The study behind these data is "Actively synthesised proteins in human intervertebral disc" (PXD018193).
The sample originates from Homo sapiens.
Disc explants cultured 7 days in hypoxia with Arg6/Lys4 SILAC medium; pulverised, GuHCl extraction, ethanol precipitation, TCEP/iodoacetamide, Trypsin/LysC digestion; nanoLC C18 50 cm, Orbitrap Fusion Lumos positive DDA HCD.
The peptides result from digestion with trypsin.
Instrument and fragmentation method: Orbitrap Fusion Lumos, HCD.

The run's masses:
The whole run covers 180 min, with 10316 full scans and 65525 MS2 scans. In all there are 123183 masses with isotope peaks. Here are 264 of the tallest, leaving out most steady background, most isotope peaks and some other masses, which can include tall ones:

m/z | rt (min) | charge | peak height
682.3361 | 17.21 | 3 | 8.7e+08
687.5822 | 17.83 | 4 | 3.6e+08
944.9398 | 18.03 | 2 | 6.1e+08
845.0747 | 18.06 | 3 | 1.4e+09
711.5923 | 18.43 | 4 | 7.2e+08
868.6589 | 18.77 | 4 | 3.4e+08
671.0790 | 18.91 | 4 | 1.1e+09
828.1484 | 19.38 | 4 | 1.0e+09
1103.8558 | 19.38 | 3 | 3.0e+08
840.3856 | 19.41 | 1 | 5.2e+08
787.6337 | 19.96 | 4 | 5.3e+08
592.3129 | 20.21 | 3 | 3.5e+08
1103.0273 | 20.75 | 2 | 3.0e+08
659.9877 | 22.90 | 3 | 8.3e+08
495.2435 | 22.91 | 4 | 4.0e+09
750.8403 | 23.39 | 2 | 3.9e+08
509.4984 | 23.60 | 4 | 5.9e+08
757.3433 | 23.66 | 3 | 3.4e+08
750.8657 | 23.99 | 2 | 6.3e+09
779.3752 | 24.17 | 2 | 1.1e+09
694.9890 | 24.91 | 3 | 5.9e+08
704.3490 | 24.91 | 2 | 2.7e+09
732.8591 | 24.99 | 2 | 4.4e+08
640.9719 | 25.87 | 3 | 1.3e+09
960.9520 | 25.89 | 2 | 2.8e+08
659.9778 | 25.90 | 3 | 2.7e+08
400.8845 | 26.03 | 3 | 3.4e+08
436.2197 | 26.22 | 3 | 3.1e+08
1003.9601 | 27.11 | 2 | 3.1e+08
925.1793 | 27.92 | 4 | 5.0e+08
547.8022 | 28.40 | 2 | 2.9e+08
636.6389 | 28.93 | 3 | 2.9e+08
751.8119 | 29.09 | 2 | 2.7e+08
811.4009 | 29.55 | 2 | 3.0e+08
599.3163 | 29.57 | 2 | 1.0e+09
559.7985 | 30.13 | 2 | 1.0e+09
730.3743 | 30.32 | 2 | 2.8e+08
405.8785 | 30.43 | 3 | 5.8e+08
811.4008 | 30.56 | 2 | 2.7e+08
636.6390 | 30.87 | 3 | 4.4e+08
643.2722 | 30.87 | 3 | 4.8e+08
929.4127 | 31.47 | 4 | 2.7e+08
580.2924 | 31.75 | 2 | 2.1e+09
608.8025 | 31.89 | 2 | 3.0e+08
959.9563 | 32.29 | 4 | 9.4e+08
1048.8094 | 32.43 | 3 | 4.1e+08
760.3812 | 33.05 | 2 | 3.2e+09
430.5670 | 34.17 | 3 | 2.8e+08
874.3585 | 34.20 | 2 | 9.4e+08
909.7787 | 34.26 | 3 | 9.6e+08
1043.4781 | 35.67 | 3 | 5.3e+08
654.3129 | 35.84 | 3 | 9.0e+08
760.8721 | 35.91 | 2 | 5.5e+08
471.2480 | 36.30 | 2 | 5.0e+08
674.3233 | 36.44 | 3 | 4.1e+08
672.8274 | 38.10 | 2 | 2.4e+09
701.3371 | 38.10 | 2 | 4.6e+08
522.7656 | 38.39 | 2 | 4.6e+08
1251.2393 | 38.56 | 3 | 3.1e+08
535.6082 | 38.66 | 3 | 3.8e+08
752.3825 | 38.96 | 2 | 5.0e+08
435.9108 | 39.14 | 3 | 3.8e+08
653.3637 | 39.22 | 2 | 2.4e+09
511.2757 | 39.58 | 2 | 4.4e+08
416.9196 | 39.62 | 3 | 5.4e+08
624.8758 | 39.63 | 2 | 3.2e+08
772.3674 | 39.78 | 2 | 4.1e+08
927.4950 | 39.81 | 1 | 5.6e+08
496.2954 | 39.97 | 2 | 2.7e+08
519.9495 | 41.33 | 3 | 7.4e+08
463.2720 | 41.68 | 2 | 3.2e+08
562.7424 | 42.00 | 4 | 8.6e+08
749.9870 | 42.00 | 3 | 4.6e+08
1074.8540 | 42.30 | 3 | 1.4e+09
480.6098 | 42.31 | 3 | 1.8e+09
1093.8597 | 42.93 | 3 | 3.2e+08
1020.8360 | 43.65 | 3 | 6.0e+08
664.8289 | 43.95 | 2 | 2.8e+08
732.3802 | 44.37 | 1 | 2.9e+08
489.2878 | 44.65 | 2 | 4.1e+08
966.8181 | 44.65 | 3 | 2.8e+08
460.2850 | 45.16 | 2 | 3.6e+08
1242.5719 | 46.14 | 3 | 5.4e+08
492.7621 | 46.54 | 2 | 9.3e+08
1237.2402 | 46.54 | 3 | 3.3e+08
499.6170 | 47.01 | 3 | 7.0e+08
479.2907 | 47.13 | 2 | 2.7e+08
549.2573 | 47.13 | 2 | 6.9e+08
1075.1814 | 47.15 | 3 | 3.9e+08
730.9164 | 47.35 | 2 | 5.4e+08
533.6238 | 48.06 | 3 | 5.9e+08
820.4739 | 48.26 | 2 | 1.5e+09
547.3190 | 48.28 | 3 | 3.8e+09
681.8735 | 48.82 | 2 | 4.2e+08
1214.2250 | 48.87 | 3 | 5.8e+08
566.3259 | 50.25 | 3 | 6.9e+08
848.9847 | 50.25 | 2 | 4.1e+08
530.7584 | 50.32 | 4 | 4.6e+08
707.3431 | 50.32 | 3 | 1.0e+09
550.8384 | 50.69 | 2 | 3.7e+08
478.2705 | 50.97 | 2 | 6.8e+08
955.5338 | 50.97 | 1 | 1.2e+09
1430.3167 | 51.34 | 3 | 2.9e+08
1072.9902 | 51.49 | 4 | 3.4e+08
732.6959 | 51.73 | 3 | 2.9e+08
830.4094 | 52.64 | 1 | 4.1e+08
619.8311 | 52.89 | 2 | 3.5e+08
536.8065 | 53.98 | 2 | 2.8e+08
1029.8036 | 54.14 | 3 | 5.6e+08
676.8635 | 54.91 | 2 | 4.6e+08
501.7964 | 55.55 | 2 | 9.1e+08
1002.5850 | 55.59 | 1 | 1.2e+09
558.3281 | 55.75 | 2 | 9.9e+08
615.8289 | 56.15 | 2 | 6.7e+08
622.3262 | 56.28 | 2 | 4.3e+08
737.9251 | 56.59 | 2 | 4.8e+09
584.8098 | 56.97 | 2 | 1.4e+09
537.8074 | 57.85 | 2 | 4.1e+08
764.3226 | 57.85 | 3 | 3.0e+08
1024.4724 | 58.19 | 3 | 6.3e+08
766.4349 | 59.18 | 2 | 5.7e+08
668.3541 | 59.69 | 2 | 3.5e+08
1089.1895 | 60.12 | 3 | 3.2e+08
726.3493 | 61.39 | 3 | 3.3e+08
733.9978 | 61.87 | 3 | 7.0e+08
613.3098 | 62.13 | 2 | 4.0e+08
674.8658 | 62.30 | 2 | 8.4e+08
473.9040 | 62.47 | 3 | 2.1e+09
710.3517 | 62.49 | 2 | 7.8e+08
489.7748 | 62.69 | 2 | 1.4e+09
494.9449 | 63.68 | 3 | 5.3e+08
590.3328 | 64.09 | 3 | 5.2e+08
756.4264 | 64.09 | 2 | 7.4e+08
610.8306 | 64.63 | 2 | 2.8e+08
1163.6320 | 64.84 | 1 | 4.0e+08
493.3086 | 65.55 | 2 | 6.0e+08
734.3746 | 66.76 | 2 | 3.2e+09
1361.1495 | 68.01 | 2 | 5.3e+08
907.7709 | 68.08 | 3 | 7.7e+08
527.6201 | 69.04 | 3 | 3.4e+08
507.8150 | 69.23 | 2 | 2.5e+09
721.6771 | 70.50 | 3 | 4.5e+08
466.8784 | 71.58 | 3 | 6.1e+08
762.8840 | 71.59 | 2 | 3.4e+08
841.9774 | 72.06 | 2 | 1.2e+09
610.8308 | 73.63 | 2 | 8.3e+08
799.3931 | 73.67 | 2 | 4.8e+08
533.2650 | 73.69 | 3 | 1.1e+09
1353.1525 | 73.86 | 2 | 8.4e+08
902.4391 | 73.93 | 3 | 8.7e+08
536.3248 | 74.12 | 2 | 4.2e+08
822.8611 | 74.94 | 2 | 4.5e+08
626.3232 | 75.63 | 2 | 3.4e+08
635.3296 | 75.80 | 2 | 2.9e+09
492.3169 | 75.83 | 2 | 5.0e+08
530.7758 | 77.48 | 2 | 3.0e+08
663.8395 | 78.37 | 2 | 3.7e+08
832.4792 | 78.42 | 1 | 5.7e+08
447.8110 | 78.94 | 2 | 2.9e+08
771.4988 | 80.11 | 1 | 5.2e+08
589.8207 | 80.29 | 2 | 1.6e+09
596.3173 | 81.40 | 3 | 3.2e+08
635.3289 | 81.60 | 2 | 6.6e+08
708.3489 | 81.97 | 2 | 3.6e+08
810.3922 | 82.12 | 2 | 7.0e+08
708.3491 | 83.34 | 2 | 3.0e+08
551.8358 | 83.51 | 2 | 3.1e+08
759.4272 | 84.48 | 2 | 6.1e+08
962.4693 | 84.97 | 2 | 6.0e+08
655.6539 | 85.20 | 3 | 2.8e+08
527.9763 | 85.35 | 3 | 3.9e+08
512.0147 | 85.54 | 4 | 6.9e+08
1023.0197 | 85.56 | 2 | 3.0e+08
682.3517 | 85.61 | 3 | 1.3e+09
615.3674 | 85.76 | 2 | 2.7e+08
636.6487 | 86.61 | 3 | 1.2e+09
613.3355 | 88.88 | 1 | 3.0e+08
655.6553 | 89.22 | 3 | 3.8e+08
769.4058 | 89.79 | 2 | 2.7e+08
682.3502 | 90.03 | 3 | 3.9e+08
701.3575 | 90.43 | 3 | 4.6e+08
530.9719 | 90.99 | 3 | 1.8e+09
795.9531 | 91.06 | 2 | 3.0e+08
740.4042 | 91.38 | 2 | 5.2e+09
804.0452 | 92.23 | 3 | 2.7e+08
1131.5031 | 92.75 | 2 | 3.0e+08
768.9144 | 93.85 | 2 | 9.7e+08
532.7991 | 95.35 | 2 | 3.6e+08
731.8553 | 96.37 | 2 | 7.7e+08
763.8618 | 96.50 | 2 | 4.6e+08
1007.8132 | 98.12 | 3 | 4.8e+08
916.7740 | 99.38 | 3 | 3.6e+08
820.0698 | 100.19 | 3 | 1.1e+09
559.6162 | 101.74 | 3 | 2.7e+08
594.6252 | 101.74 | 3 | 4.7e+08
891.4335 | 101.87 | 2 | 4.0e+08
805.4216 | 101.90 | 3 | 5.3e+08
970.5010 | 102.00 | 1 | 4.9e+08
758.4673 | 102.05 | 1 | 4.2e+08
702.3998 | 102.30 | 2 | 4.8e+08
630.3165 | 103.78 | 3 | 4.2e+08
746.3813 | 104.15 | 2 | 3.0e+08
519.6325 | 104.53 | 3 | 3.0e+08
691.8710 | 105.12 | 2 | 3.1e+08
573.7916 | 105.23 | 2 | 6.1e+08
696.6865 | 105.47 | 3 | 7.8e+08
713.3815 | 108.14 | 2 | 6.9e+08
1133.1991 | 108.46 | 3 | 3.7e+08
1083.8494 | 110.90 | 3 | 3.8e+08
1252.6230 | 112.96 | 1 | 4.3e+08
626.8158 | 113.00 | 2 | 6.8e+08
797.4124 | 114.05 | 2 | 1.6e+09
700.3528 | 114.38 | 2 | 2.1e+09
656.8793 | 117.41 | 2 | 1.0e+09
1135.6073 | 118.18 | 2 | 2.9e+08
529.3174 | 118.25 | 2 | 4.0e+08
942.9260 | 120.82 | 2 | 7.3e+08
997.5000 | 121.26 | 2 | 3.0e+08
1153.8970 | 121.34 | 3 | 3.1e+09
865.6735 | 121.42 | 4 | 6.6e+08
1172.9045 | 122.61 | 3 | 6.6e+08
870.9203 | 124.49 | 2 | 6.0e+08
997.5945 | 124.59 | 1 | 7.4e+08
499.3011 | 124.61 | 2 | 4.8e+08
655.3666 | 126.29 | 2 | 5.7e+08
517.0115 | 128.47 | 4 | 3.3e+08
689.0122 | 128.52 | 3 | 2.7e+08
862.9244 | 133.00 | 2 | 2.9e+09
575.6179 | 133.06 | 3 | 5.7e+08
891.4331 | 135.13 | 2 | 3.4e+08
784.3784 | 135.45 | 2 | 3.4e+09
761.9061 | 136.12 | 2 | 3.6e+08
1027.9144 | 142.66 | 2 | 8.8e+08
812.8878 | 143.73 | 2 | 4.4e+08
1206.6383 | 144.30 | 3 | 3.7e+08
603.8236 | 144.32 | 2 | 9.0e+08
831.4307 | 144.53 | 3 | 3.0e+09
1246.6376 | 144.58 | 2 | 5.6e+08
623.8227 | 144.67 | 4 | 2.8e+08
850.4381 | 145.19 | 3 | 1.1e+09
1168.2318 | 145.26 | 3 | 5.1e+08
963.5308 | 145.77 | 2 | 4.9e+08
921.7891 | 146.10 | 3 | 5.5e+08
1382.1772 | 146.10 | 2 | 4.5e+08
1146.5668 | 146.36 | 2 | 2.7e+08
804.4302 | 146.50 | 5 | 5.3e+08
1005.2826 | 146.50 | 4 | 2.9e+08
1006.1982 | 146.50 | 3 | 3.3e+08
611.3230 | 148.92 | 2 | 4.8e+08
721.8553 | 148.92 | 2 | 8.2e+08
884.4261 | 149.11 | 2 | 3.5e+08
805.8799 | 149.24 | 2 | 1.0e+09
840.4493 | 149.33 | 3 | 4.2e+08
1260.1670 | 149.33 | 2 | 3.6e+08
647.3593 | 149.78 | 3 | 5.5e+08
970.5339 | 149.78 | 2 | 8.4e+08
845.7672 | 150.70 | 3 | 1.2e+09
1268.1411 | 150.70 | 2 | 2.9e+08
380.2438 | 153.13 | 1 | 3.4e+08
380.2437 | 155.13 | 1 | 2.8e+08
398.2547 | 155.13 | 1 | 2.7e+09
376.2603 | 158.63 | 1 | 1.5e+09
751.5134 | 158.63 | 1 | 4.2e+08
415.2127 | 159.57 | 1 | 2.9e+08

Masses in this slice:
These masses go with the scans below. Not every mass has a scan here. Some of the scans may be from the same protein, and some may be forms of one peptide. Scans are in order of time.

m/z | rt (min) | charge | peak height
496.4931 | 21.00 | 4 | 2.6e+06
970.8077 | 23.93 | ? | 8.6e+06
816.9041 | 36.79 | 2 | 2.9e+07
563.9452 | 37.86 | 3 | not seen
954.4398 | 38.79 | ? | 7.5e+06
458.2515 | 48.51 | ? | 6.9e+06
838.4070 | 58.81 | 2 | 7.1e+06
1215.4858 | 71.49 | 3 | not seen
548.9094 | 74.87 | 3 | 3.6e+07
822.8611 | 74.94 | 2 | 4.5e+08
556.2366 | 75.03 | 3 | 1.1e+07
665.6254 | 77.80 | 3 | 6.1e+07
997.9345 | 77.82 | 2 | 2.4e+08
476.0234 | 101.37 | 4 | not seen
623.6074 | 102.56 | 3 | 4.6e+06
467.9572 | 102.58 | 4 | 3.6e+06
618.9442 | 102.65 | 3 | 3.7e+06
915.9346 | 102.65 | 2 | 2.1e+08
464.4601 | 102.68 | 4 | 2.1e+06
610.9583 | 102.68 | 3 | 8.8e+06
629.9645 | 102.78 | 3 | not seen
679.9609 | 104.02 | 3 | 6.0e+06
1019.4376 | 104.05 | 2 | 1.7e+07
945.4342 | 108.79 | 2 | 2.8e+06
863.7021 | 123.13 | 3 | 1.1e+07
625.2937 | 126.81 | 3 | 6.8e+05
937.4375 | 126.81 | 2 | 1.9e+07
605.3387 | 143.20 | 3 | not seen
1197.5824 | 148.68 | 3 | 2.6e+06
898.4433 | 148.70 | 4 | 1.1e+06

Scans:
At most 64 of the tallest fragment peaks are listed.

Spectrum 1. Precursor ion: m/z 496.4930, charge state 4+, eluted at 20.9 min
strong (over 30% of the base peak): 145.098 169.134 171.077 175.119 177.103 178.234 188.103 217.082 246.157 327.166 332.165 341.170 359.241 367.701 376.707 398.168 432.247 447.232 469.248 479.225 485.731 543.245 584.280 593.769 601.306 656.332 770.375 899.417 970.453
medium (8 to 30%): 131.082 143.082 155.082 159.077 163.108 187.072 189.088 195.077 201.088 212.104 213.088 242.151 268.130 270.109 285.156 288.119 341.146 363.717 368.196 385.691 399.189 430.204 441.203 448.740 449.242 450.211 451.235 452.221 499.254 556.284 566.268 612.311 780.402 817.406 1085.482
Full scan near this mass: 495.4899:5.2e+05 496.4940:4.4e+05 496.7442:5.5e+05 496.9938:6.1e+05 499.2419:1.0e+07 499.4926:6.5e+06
Explained peaks: y1 (175.119), y2 (246.157), TDA-H2O internal (270.109), TDA internal (288.119), b6-NH3++ (341.170), y3 (359.241), y6++ (385.691), b4 (430.204), y7-H2O++ (441.203), y7++ (450.211), y8++ (485.731), y9++ (543.245), b5-NH3 (584.280), y10++ (593.769), b5 (601.306), y5 (656.332), y6 (770.375), b7-NH3 (780.402), y7 (899.417), y8 (970.453), y9 (1085.482)
Leading candidate: DGTRK(carb)PVTDAENC(cam)HLAR
ID confidence: uncertain, 50%
Lower-ranked matches: (carb)-DGTRKPVTDAENC(cam)HLAR, uncertain, 40%

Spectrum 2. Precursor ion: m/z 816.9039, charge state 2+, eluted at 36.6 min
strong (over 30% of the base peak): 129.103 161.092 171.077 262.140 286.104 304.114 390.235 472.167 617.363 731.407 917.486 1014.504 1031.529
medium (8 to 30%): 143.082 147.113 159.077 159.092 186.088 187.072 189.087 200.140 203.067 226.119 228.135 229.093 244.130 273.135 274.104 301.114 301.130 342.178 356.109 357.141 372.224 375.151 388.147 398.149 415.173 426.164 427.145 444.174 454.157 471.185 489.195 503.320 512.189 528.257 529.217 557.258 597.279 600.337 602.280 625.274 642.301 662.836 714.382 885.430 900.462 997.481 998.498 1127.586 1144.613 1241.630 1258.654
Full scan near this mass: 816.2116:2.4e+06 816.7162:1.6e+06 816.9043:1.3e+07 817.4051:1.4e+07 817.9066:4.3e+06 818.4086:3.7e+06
Explained peaks: y1-H2O (129.103), y1 (147.113), DA-CO internal (159.077), immonium W (159.092), a2 (161.092), b2-H2O (171.077), AN internal (186.088), DA internal (187.072), b2 (189.087), NI-CO internal (200.140), SD internal (203.067), NI internal (228.135), NN internal (229.093), y2-H2O (244.130), y2 (262.140), NW-CO internal (273.135), SDA internal (274.104), b3-H2O (286.104), DAN internal (301.114), NW internal (301.130), b3 (304.114), NIN internal (342.178), b4-H2O (357.141), y3-H2O (372.224), b4 (375.151), SDAN internal (388.147), y3 (390.235), NWN internal (415.173), b5-H2O (471.185), b5-NH3 (472.167), b5 (489.195), y4 (503.320), NINW internal (528.257), NWNN internal (529.217), y5-NH3 (600.337), b6 (602.280), y5 (617.363), y6-NH3 (714.382), y6 (731.407), y7-NH3 (900.462), y7 (917.486), y8-NH3 (1014.504), y8 (1031.529), y9-NH3 (1127.586), y9 (1144.613), y10-NH3 (1241.630), y10 (1258.654)
Leading candidate: TSDANINWNNLKDK
ID confidence: secure, 99%
Lower-ranked matches: none

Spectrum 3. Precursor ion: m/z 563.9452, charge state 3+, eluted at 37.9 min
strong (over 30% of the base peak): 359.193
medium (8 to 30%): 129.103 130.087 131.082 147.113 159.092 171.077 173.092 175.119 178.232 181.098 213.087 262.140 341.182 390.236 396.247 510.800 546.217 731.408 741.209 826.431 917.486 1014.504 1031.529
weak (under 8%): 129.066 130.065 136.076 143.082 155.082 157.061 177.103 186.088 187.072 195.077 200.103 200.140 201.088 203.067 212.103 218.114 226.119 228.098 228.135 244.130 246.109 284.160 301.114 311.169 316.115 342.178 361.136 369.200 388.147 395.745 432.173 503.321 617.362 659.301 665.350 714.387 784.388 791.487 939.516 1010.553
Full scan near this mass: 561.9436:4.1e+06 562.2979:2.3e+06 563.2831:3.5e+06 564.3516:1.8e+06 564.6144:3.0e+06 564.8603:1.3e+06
Relative to scan 2, this peptide measures about 57.02 Da heavier. Recurring here: that scan's y1, y2, y3, y4, y5, y6, y7 and y8. Shifted by that mass: that scan's b2 to 246.109, b3 to 361.136, b4 to 432.173, b5 to 546.217, b6 to 659.301.
Explained peaks: y1-H2O (129.103), y1-NH3 (130.087), a1 (131.082), y1 (147.113), immonium W (159.092), a2 (218.114), b2-H2O (228.098), y2-H2O (244.130), b2 (246.109), y2 (262.140), DAN internal (301.114), NIN internal (342.178), b3 (361.136), SDAN internal (388.147), y3 (390.236), b4 (432.173), y4 (503.321), b5 (546.217), y5 (617.362), b6 (659.301), y11++ (665.350), y6 (731.408), y7 (917.486), y8-NH3 (1014.504), y8 (1031.529)
Leading candidate: (cam)-TSDANINWNNLKDK
ID confidence: favoured, 75%
Lower-ranked matches: something unlisted, outside chance, 25%

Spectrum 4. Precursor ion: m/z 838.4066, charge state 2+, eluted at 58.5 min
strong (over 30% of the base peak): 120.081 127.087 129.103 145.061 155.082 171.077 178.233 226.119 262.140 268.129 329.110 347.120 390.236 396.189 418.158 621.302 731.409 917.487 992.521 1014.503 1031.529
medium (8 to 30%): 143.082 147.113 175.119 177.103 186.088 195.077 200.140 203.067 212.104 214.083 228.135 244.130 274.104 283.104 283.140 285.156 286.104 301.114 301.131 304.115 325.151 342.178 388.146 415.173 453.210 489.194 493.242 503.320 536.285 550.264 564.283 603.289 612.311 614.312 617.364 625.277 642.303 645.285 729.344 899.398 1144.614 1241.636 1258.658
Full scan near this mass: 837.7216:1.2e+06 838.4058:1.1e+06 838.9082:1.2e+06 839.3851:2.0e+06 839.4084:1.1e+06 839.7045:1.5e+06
Compared with scan 2, this peptide measures about 43.01 Da heavier. The peaks in common include that scan's y3, y4, y5, y6, y7, y8, y9 and y10. Shifted by that mass: scan 2's b3 to 347.120, b4 to 418.158, b6 to 645.285.
Explained peaks: y1-H2O (129.103), b1 (145.061), y1 (147.113), b2-H2O (214.083), y2-H2O (244.130), y2 (262.140), SDA internal (274.104), DAN internal (301.114), b3-H2O (329.110), NIN internal (342.178), b3 (347.120), SDAN internal (388.146), y3 (390.236), NWN internal (415.173), b4 (418.158), y4 (503.320), y5 (617.364), b6 (645.285), y6 (731.409), y7 (917.487), y8-NH3 (1014.503), y8 (1031.529), y9 (1144.614), y10-NH3 (1241.636), y10 (1258.658)
Leading candidate: (carb)-TSDANINWNNLKDK
ID confidence: probable, 90%
Lower-ranked matches: none

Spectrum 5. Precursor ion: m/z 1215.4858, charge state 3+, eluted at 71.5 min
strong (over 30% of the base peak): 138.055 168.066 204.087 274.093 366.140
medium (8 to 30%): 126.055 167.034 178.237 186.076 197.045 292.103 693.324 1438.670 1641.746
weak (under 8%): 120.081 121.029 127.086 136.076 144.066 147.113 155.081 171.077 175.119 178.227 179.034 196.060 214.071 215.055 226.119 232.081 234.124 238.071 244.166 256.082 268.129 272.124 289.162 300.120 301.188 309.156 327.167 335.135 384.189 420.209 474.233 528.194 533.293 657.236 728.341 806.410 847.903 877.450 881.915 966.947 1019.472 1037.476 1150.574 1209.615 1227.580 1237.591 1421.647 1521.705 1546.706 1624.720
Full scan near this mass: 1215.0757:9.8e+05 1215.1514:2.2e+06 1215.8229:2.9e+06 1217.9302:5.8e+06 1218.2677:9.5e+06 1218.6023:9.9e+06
Explained peaks: ox HexNAc fragment (138.055), ox HexNAc fragment (144.066), y1 (147.113), ox HexNAc-2H2O (168.066), ox HexNAc-H2O (186.076), ox HexNAc (204.087), ox NeuAc-H2O (274.093), ox NeuAc (292.103), ox HexHexNAc (366.140), b4-H2O (384.189), y4 (420.209), ox Hex2HexNAc (528.194), y5 (533.293), ox HexHexNAcNeuAc (657.236), y6 (693.324), b7-H2O (728.341), y7 (806.410), y8 (877.450), b9 (1019.472), y9 (1037.476), y11 (1237.591), Y0 (1438.670), Y1 (1641.746)
Leading candidate: N(HexNAc4Hex5NeuAc2)SSLC(cam)ALC(cam)IGSEK selected as M+1
ID confidence: probable, 90%
Lower-ranked matches: none

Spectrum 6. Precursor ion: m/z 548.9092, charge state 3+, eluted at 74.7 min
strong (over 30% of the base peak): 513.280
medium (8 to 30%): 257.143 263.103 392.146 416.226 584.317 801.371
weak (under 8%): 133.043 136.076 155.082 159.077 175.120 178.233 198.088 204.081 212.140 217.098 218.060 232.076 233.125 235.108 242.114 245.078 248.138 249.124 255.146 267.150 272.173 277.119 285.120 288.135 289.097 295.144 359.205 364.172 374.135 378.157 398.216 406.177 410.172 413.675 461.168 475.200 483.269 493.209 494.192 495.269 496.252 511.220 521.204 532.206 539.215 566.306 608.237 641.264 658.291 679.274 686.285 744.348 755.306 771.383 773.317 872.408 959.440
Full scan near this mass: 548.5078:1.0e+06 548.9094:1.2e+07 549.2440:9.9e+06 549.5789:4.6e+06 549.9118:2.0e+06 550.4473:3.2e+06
Explained peaks: immonium C(cam) (133.043), PG internal (155.082), SA internal (159.077), y1 (175.120), C(cam)A-CO internal (204.081), GC(cam) internal (218.060), C(cam)A internal (232.076), a2 (235.108), PGS internal (242.114), DE internal (245.078), y5-H2O++ (248.138), EF-CO internal (249.124), y2-NH3 (255.146), y5++ (257.143), b2 (263.103), FF-CO internal (267.150), y2 (272.173), EF internal (277.119), AGC(cam) internal (289.097), FF internal (295.144), y3 (359.205), b3-H2O (374.135), b3 (392.146), y4-H2O (398.216), y4 (416.226), y5-H2O (495.269), y5-NH3 (496.252), a4 (511.220), y5 (513.280), b4-H2O (521.204), b4 (539.215), y6-H2O (566.306), y6 (584.317), a5 (658.291), b5 (686.285), y7 (744.348), b6-H2O (755.306), b6 (773.317), y8 (801.371), y9 (872.408), y10 (959.440)
Leading candidate: FDEFFSAGC(cam)APGSPR
ID confidence: secure, 99%
Lower-ranked matches: none

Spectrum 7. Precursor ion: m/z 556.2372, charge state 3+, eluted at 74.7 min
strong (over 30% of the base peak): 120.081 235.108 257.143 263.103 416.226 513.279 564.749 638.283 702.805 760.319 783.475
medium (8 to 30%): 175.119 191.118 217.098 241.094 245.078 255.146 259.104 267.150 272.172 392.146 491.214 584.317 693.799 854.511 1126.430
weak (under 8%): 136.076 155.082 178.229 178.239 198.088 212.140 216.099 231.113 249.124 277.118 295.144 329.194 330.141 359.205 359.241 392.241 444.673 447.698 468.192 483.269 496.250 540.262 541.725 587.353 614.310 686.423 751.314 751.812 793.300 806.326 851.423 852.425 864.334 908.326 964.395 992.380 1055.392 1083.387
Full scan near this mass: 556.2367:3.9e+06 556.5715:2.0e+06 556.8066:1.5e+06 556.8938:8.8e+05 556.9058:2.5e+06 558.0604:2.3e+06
Explained peaks: none made
Leading candidate: unknown

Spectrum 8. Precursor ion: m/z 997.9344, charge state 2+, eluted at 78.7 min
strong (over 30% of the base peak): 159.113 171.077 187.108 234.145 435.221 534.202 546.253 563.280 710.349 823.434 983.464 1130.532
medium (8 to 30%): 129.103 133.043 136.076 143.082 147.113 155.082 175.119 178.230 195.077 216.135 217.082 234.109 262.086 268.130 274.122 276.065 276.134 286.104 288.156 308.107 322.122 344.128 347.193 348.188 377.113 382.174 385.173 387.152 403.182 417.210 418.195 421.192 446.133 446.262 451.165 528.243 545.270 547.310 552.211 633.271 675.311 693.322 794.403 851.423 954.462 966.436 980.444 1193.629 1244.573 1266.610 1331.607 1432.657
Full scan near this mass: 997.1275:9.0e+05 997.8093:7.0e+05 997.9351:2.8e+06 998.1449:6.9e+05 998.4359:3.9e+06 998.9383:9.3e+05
Explained peaks: y1-H2O (129.103), immonium C(cam) (133.043), y1 (147.113), a2 (159.113), b2 (187.108), y2-H2O (216.135), TD internal (217.082), y2 (234.145), C(cam)T internal (262.086), C(cam)L internal (274.122), DC(cam) internal (276.065), FQ internal (276.134), b3 (288.156), FC(cam) internal (308.107), y3 (348.188), TDC(cam) internal (377.113), b4-H2O (385.173), b4 (403.182), y4-H2O (417.210), y4-NH3 (418.195), FC(cam)L internal (421.192), y4 (435.221), y5-H2O (545.270), y5-NH3 (546.253), y5 (563.280), y6-NH3 (693.322), y6 (710.349), y7 (823.434), y8-NH3 (966.436), y8 (983.464), y9 (1130.532), y10 (1244.573), y11 (1331.607), y12 (1432.657)
Leading candidate: SVTDC(cam)TSNFC(cam)LFQSNSK
ID confidence: secure, 99%
Lower-ranked matches: none

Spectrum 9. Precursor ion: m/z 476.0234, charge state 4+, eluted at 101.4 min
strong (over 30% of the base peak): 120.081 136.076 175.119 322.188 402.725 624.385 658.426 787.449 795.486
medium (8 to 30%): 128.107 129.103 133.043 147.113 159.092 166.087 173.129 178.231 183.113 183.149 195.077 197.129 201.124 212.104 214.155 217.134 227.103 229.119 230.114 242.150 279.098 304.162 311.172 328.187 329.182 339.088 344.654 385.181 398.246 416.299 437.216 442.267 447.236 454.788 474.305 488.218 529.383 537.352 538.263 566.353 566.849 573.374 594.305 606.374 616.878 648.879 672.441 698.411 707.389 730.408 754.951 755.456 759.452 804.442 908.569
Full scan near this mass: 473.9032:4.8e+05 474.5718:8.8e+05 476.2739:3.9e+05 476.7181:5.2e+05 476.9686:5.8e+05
Explained peaks: y1-H2O (129.103), immonium Y (136.076), y1 (147.113), a2 (173.129), b2-H2O (183.113), b2 (201.124), b3-H2O (311.172), b3 (329.182), y6++ (398.246), y3 (416.299), b4 (442.267), y7++ (454.788), y4 (529.383), y9-H2O++ (566.353), y9-NH3++ (566.849), y10-CH4SO++ (616.878), y10++ (648.879), y5 (658.426), y11-CH4SO++ (698.411), y11++ (730.408), y6 (795.486), y7 (908.569)
Leading candidate: VTQLYM(ox)QLLHEIIRK
ID confidence: secure, 99%
Lower-ranked matches: none

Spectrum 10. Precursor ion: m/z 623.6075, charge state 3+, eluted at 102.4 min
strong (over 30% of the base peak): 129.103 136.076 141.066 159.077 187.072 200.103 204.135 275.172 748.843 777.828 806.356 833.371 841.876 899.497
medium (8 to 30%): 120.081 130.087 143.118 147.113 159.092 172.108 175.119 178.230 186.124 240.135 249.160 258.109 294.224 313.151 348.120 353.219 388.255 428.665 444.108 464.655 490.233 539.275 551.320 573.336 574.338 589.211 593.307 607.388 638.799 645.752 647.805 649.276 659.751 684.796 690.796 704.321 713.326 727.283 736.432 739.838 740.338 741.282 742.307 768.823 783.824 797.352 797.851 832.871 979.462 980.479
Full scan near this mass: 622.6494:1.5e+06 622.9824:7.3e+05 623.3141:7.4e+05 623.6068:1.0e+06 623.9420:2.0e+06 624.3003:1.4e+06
Explained peaks: none made
Leading candidate: no peptide assigned

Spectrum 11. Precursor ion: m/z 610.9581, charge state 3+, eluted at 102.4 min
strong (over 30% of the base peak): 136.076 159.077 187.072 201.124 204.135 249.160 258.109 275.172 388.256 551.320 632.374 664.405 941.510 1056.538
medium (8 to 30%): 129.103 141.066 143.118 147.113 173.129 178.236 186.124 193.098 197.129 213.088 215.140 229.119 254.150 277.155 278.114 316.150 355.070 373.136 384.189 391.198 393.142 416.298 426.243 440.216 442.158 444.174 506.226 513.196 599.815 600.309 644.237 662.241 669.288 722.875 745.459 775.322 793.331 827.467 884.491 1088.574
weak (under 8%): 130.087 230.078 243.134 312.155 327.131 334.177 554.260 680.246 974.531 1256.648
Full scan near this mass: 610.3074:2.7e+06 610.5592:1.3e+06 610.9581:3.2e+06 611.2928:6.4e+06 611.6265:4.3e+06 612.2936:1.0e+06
Explained peaks: y1-H2O (129.103), y1-NH3 (130.087), immonium Y (136.076), y1 (147.113), a2 (159.077), SL-CO internal (173.129), y2-H2O (186.124), b2 (187.072), SL internal (201.124), y2 (204.135), LD internal (229.119), DGG internal (230.078), YL-CO internal (249.160), b3 (258.109), y3 (275.172), YL internal (277.155), GGY internal (278.114), SLD internal (316.150), GYL internal (334.177), b4 (373.136), y4 (388.256), GGYL internal (391.198), DGGY internal (393.142), YLY internal (440.216), b5 (444.174), y5 (551.320), b7-H2O (644.237), b7 (662.241), y6 (664.405), y7 (827.467), y8 (884.491), y9 (941.510), y10 (1056.538), y12 (1256.648)
Leading candidate: GEADAMSLDGGYLYIAGK
ID confidence: secure, 99%
Lower-ranked matches: none

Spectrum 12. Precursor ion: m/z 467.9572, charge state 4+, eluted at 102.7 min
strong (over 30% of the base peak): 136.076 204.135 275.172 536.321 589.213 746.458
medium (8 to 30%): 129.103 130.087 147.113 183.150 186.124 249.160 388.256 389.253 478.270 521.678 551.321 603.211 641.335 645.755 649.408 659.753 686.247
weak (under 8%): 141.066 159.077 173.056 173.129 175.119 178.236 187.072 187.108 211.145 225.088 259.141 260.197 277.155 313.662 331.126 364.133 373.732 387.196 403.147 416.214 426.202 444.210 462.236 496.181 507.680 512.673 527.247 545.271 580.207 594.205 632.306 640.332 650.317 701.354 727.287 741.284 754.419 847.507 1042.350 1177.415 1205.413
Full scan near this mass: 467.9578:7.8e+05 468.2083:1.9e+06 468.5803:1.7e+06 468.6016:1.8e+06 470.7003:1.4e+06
Explained peaks: y1-H2O (129.103), y1-NH3 (130.087), immonium Y (136.076), y1 (147.113), a2 (159.077), y2-H2O (186.124), b2 (187.072), y2-NH3 (187.108), y2 (204.135), y3 (275.172), y4 (388.256), y5 (551.321), b11 (1042.350), a12 (1177.415), b12 (1205.413)
Leading candidate: GEADAMSLDGGYLYIAGK, carrying a calcium ion in place of two protons (+37.947 Da) at an undetermined site
ID confidence: uncertain, 40%
Lower-ranked matches: something unlisted, uncertain, 60%

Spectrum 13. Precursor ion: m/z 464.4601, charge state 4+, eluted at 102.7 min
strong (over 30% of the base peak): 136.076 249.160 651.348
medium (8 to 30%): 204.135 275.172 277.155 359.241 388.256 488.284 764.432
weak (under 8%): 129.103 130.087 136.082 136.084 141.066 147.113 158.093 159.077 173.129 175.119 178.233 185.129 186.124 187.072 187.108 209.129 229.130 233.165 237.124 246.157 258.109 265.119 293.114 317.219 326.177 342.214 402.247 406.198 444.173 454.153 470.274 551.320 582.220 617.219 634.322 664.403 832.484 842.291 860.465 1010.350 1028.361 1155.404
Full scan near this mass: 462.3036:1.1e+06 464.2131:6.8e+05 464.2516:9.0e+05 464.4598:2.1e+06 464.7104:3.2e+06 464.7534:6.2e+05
Against scan 11, this peptide measures about 23.96 Da heavier. Shared peaks include scan 11's b3, b5, y1, y2, y3, y4, y5 and y6.
Explained peaks: y1-H2O (129.103), y1-NH3 (130.087), immonium Y (136.076), y1 (147.113), a2 (159.077), IA internal (185.129), y2-H2O (186.124), b2 (187.072), y2-NH3 (187.108), y2 (204.135), YL-CO internal (249.160), b3 (258.109), y3 (275.172), YL internal (277.155), y4 (388.256), b5 (444.173), y5 (551.320), y6 (664.403), b11-H2O (1010.350), b11 (1028.361)
Leading candidate: GEADAMSLDGGYLYIAGK with an aluminium ion in place of three protons (+23.958 Da) (unlocalised)
ID confidence: probable, 90%
Lower-ranked matches: none

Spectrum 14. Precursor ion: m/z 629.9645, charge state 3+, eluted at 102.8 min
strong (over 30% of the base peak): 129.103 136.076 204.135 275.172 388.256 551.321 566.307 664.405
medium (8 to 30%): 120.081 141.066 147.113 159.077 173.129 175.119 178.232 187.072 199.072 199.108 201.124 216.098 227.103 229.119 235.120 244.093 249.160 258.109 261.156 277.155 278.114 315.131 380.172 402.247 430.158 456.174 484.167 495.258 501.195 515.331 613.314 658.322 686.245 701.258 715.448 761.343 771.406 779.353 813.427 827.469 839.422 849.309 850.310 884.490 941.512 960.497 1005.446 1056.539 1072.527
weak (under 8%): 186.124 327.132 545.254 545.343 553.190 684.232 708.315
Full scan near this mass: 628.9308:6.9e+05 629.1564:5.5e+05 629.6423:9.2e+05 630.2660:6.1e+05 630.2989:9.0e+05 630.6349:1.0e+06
Relative to scan 11, the neutral mass is about 57.02 Da heavier. The peaks in common include that scan's y3, y4, y5, y6, y7, y8, y9 and y10. Shifted by that mass: scan 11's b2 to 244.093, b3 to 315.131, b4 to 430.158, b5 to 501.195.
Explained peaks: y1-H2O (129.103), immonium Y (136.076), y1 (147.113), AD-CO internal (159.077), SL-CO internal (173.129), y2-H2O (186.124), AD internal (187.072), SL internal (201.124), y2 (204.135), a2 (216.098), LD internal (229.119), b2 (244.093), YL-CO internal (249.160), ADA internal (258.109), y3 (275.172), YL internal (277.155), GGY internal (278.114), b3 (315.131), y4 (388.256), b4 (430.158), b5 (501.195), y5 (551.321), y6 (664.405), b7-H2O (701.258), y7 (827.469), y8 (884.490), y9 (941.512), y10 (1056.539)
Leading candidate: (cam)-GEADAMSLDGGYLYIAGK
ID confidence: uncertain, 60%
Lower-ranked matches: GE(cam)ADAMSLDGGYLYIAGK, outside chance, 5%; something unlisted, outside chance, 35%

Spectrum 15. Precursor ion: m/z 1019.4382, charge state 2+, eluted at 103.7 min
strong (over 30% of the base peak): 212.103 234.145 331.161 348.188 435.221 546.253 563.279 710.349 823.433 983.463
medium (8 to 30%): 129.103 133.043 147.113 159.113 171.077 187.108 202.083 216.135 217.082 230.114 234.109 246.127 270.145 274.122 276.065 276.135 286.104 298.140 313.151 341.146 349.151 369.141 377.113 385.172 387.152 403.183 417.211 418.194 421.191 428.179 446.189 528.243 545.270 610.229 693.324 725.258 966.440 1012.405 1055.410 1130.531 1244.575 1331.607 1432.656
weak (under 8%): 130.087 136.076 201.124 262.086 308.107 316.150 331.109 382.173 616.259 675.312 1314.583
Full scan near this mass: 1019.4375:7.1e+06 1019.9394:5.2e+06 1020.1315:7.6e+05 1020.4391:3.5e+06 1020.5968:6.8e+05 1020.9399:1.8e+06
Against scan 8, this peptide measures about 43.01 Da heavier. Recurring here: that scan's y5, y6, y7, y8, y9, y10, y11 and y12. Moved by the same mass: that scan's b2 to 230.114, b3 to 331.161, b4 to 446.189.
Explained peaks: y1-H2O (129.103), y1-NH3 (130.087), immonium C(cam) (133.043), y1 (147.113), VT internal (201.124), SN internal (202.083), b2-H2O (212.103), y2-H2O (216.135), TD internal (217.082), b2 (230.114), y2 (234.145), C(cam)L-CO internal (246.127), C(cam)T internal (262.086), C(cam)L internal (274.122), DC(cam) internal (276.065), FQ internal (276.135), VTD-H2O internal (298.140), FC(cam) internal (308.107), b3-H2O (313.151), VTD internal (316.150), b3 (331.161), y3 (348.188), SNF internal (349.151), TDC(cam) internal (377.113), y4-H2O (417.211), y4-NH3 (418.194), FC(cam)L internal (421.191), b4-H2O (428.179), y4 (435.221), b4 (446.189), y5-H2O (545.270), y5-NH3 (546.253), y5 (563.279), y6-NH3 (693.324), y6 (710.349), y7 (823.433), y8-NH3 (966.440), y8 (983.463), b9 (1055.410), y9 (1130.531), y10 (1244.575), y11-NH3 (1314.583), y11 (1331.607), y12 (1432.656)
Leading candidate: (carb)-SVTDC(cam)TSNFC(cam)LFQSNSK
ID confidence: probable, 90%
Lower-ranked matches: none

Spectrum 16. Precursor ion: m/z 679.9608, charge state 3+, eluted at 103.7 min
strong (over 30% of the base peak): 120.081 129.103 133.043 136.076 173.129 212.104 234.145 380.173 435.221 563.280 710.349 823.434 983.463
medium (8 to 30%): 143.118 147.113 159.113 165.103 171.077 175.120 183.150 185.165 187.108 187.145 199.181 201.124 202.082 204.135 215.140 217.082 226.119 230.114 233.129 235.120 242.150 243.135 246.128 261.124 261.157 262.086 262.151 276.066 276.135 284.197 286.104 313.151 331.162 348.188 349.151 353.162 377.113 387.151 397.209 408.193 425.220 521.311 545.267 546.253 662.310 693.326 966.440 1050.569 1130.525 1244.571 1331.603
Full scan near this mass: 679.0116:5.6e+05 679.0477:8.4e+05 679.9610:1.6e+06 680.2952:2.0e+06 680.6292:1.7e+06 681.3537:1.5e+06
The same neutral mass as scan 15, in a different charge state and at about the same time. The peaks in common include scan 15's y4, y5, y6, y7, y8, y9, y10 and y11.
Explained peaks: immonium F (120.081), y1-H2O (129.103), immonium C(cam) (133.043), y1 (147.113), VT-CO internal (173.129), VT internal (201.124), SN internal (202.082), b2-H2O (212.104), TD internal (217.082), b2 (230.114), y2 (234.145), C(cam)T internal (262.086), DC(cam) internal (276.066), FQ internal (276.135), b3-H2O (313.151), b3 (331.162), y3 (348.188), SNF internal (349.151), TDC(cam) internal (377.113), y4 (435.221), y5-H2O (545.267), y5-NH3 (546.253), y5 (563.280), y6-NH3 (693.326), y6 (710.349), y7 (823.434), y8-NH3 (966.440), y8 (983.463), y9 (1130.525), y10 (1244.571), y11 (1331.603)
Leading candidate: (carb)-SVTDC(cam)TSNFC(cam)LFQSNSK
ID confidence: probable, 85%
Lower-ranked matches: something unlisted, outside chance, 15%

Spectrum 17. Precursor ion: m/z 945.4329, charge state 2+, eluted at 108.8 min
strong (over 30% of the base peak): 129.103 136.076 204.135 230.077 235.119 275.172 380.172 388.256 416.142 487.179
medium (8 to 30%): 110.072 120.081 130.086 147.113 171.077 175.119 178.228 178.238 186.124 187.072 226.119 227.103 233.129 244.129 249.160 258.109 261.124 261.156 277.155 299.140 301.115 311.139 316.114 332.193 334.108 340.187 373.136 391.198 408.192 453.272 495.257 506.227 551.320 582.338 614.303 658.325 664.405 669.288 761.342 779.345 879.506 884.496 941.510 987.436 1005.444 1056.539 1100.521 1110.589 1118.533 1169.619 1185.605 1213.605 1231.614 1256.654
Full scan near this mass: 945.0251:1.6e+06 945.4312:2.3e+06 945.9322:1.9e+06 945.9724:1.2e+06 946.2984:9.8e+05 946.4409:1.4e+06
Compared with scan 11, this peptide measures about 59.00 Da heavier. The peaks in common include scan 11's y3, y4, y5, y6, y8, y9, y10 and y12.
Explained peaks: y1-H2O (129.103), y1-NH3 (130.086), immonium Y (136.076), y1 (147.113), y2-H2O (186.124), y2 (204.135), b2 (230.077), ADA internal (258.109), y3 (275.172), b3 (301.115), EAD internal (316.114), DAM(ox) internal (334.108), y4 (388.256), GGYL internal (391.198), b4 (416.142), b5 (487.179), y5 (551.320), y6 (664.405), y8 (884.496), y9 (941.510), y10 (1056.539), y11 (1169.619), y12 (1256.654)
Leading candidate: (carb)-GEADAM(ox)SLDGGYLYIAGK
ID confidence: probable, 90%
Lower-ranked matches: none

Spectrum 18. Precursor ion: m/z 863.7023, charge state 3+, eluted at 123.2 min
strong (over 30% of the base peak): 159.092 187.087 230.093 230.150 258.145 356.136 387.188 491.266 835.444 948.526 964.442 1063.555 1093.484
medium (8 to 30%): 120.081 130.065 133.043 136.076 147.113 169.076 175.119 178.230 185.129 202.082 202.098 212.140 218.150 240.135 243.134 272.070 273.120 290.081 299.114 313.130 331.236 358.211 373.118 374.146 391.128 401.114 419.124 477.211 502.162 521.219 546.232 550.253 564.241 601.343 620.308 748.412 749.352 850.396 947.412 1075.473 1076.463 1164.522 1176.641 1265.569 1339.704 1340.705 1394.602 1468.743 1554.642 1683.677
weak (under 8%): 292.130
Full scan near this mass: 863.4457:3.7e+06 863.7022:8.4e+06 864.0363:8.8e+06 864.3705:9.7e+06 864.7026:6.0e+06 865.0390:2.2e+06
Explained peaks: immonium F (120.081), immonium C(cam) (133.043), y1 (147.113), immonium W (159.092), SGG internal (202.082), a1 (202.098), y2 (218.150), b1 (230.093), SGGA internal (273.120), SGF internal (292.130), b2-H2O (299.114), y3 (331.236), b3-H2O (356.136), C(cam)ET-H2O internal (373.118), b3 (374.146), C(cam)ET internal (391.128), EC(cam)E-H2O internal (401.114), EC(cam)E internal (419.124), y4 (491.266), b4 (521.219), y5 (620.308), y6 (749.352), y7 (850.396), y8-NH3 (947.412), y8 (964.442), y9-H2O (1075.473), y9-NH3 (1076.463), y9 (1093.484), y10 (1164.522), y11 (1265.569), y12 (1394.602), y13 (1554.642), y14 (1683.677)
Leading candidate: (carb)-WSGFSGGAIEC(cam)ETAENTEEC(cam)IAK
ID confidence: probable, 90%
Lower-ranked matches: none

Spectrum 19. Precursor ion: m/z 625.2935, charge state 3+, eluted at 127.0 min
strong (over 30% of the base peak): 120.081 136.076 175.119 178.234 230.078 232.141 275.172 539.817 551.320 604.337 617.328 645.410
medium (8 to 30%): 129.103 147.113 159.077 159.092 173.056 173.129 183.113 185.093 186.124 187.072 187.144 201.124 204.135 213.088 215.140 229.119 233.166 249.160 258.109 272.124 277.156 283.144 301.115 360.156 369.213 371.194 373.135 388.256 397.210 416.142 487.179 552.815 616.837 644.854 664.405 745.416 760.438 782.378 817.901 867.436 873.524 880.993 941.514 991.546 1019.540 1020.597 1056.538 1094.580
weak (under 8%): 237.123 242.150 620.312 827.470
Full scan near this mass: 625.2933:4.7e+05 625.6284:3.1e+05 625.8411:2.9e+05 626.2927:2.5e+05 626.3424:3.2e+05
Against scan 17, this peptide measures about 15.99 Da lighter. The peaks in common include scan 17's y1, y2, y3, y4, y5, y6, y9 and y10.
Explained peaks: y1-H2O (129.103), immonium Y (136.076), y1 (147.113), y2-H2O (186.124), y2 (204.135), b2 (230.078), IAG internal (242.150), ADA internal (258.109), y3 (275.172), b3 (301.115), y4 (388.256), b4 (416.142), b5 (487.179), y5 (551.320), y12-NH3++ (620.312), y6 (664.405), y7 (827.470), y9 (941.514), y10 (1056.538)
Leading candidate: (carb)-GEADAMSLDGGYLYIAGK
ID confidence: probable, 85%
Lower-ranked matches: something unlisted, outside chance, 15%

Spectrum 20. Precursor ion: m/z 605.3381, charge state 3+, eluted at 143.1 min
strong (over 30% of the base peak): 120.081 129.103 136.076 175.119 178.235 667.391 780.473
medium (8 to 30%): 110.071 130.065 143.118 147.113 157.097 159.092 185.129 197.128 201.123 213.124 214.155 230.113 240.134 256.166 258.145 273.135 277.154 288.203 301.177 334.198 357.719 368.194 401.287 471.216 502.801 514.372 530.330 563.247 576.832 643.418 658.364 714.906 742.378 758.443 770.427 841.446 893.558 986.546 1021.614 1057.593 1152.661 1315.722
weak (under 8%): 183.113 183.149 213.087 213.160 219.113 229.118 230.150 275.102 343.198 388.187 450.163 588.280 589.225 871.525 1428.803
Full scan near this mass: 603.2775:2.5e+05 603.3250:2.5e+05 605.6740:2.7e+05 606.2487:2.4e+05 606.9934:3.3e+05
Explained peaks: immonium H (110.071), a1 (129.103), immonium Y (136.076), b1 (157.097), y1 (175.119), TQ internal (230.113), a2 (230.150), b2-H2O (240.134), b2 (258.145), LY internal (277.154), y2 (288.203), y5++ (334.198), TQL internal (343.198), b3-H2O (368.194), y3 (401.287), y8-NH3++ (502.801), y4 (530.330), y9++ (576.832), y10++ (658.364), y5 (667.391), y11++ (714.906), y12-NH3++ (770.427), y6 (780.473), y7 (893.558), y8 (1021.614), y9 (1152.661), y10 (1315.722), y11 (1428.803)
Leading candidate: (cam)-VTQLYMQLLHEIIR
ID confidence: probable, 85%
Lower-ranked matches: something unlisted, outside chance, 15%

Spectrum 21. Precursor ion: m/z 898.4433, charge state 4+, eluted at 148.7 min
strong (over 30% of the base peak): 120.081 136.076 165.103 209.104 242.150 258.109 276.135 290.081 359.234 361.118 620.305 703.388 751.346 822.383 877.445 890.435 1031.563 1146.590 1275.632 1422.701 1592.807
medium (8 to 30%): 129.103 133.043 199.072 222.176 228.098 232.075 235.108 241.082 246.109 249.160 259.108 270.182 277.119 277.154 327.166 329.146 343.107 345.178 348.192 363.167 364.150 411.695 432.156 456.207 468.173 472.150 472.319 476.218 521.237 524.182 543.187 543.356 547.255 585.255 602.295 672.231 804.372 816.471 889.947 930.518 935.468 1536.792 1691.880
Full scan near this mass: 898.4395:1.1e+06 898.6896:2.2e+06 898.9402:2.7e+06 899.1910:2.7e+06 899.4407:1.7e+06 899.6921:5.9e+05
Explained peaks: immonium F (120.081), immonium C(cam) (133.043), immonium Y (136.076), HA internal (209.104), y2 (222.176), SSA-H2O internal (228.098), AC(cam) internal (232.075), AY internal (235.108), LQ internal (242.150), SSA internal (246.109), YL-CO internal (249.160), QE internal (258.109), b2-NH3 (259.108), LVG internal (270.182), b2 (276.135), FE internal (277.119), YL internal (277.154), C(cam)E internal (290.081), QEA internal (329.146), EAC(cam)-H2O internal (343.107), SSAV internal (345.178), AYL internal (348.192), y3 (359.234), EAC(cam) internal (361.118), b3 (363.167), EAY internal (364.150), AC(cam)EA internal (432.156), y4 (472.319), b5 (521.237), C(cam)EAY internal (524.182), y5 (543.356), b6-H2O (602.295), b6 (620.305), y6 (703.388), b7 (751.346), b8-H2O (804.372), y7 (816.471), b8 (822.383), y8 (930.518), b9 (935.468), y9 (1031.563), y10 (1146.590), y11 (1275.632), y12 (1422.701), y14 (1592.807), y15 (1691.880)
Leading candidate: FQSSAVMALQEAC(cam)EAYLVGLFEDTNLC(cam)AIHAK(+4)
ID confidence: probable, 90%
Lower-ranked matches: none

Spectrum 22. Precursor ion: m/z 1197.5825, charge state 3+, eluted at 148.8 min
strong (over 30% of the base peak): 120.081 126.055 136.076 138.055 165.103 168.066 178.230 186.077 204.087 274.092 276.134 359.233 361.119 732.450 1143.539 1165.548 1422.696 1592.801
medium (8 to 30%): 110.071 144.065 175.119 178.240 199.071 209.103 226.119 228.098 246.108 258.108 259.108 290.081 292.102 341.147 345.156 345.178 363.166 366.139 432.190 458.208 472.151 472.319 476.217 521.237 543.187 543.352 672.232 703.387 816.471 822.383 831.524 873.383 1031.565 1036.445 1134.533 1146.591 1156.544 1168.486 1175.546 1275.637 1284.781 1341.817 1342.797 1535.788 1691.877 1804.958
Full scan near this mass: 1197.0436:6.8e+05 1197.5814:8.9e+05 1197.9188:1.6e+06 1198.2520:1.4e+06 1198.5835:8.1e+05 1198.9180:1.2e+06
Same neutral mass as scan 21, at another charge and at about the same time. The peaks in common include scan 21's y6, y7, y9, y10, y11, y12, y14 and y15.
Explained peaks: immonium H (110.071), immonium F (120.081), immonium Y (136.076), SSA-H2O internal (228.098), SSA internal (246.108), b2-NH3 (259.108), b2 (276.134), b3-H2O (345.156), SSAV internal (345.178), y3 (359.233), EAC(cam) internal (361.119), b3 (363.166), b4-H2O (432.190), y4 (472.319), b5 (521.237), y5 (543.352), y6 (703.387), y7 (816.471), b8 (822.383), y9 (1031.565), y10 (1146.591), b11-NH3 (1175.546), y11 (1275.637), y12 (1422.696), y13 (1535.788), y14 (1592.801), y15 (1691.877), y16 (1804.958)
Leading candidate: FQSSAVMALQEAC(cam)EAYLVGLFEDTNLC(cam)AIHAK(+4)
ID confidence: secure, 99%
Lower-ranked matches: none

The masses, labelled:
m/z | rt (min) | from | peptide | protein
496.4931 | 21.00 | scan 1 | DGTRK(carb)PVTDAENC(cam)HLAR (site uncertain) | TF of Bos taurus, a contaminant
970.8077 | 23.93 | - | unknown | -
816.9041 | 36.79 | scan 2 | TSDANINWNNLKDK | TF of Bos taurus, a contaminant
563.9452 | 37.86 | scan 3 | (cam)-TSDANINWNNLKDK (uncertain) | TF of Bos taurus, a contaminant, if the peptide is right
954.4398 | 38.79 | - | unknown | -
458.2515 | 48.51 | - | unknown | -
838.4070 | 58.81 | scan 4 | (carb)-TSDANINWNNLKDK | TF of Bos taurus, a contaminant
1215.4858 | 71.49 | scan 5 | N(HexNAc4Hex5NeuAc2)SSLC(cam)ALC(cam)IGSEK selected as M+1 | TF of Bos taurus, a contaminant
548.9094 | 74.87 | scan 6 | FDEFFSAGC(cam)APGSPR | TF of Bos taurus, a contaminant
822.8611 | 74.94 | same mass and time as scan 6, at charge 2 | FDEFFSAGC(cam)APGSPR | TF of Bos taurus, a contaminant
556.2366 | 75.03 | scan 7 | unknown | -
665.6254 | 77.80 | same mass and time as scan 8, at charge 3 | SVTDC(cam)TSNFC(cam)LFQSNSK | TF of Bos taurus, a contaminant
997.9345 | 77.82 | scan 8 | SVTDC(cam)TSNFC(cam)LFQSNSK | TF of Bos taurus, a contaminant
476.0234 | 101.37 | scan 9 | VTQLYM(ox)QLLHEIIRK | ANGPTL2 (or a close relative)
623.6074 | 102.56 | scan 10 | unknown | -
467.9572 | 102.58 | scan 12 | GEADAMSLDGGYLYIAGK and a calcium ion in place of two protons (+37.947 Da), position not fixed by the fragments (only a guess) | TF of Bos taurus, a contaminant, if the peptide is right
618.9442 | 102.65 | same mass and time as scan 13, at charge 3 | GEADAMSLDGGYLYIAGK, carrying an aluminium ion in place of three protons (+23.958 Da) at an undetermined site | TF of Bos taurus, a contaminant
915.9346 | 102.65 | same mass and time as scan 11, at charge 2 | GEADAMSLDGGYLYIAGK | TF of Bos taurus, a contaminant
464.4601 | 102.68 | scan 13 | GEADAMSLDGGYLYIAGK with an aluminium ion in place of three protons (+23.958 Da) (unlocalised) | TF of Bos taurus, a contaminant
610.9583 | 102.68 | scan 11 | GEADAMSLDGGYLYIAGK | TF of Bos taurus, a contaminant
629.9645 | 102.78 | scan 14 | (cam)-GEADAMSLDGGYLYIAGK (uncertain) | TF of Bos taurus, a contaminant, if the peptide is right
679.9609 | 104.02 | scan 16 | (carb)-SVTDC(cam)TSNFC(cam)LFQSNSK | TF of Bos taurus, a contaminant
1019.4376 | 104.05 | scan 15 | (carb)-SVTDC(cam)TSNFC(cam)LFQSNSK | TF of Bos taurus, a contaminant
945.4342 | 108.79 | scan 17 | (carb)-GEADAM(ox)SLDGGYLYIAGK | TF of Bos taurus, a contaminant
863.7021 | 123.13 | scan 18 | (carb)-WSGFSGGAIEC(cam)ETAENTEEC(cam)IAK | TF of Bos taurus, a contaminant
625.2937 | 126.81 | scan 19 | (carb)-GEADAMSLDGGYLYIAGK | TF of Bos taurus, a contaminant
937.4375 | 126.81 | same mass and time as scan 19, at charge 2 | (carb)-GEADAMSLDGGYLYIAGK | TF of Bos taurus, a contaminant
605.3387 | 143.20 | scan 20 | (cam)-VTQLYMQLLHEIIR | ANGPTL2 (or a close relative)
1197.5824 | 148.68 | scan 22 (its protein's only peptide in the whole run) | FQSSAVMALQEAC(cam)EAYLVGLFEDTNLC(cam)AIHAK(+4) | H3C1 (rests on one peptide)
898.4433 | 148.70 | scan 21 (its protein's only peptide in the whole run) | FQSSAVMALQEAC(cam)EAYLVGLFEDTNLC(cam)AIHAK(+4) | H3C1 (rests on one peptide)

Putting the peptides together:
- Scans 1, 2, 4, 5, 6, 8, 11, 13, 15, 16, 17, 18 and 19: 7 peptides of Serotransferrin (TF, Q29443, Bos taurus), a common contaminant. These scans cover residues 380-402, 406-423, 457-470, 499-526, 591-607 and 637-653 of its 704 residues. Scans 3, 12 and 14 may belong here too.
- Scans 9 and 20: 2 peptides of Angiopoietin-related protein 2 (ANGPTL2, Q9UKU9). These scans cover residues 134-148 of its 493 residues. Each could also come from a close relative.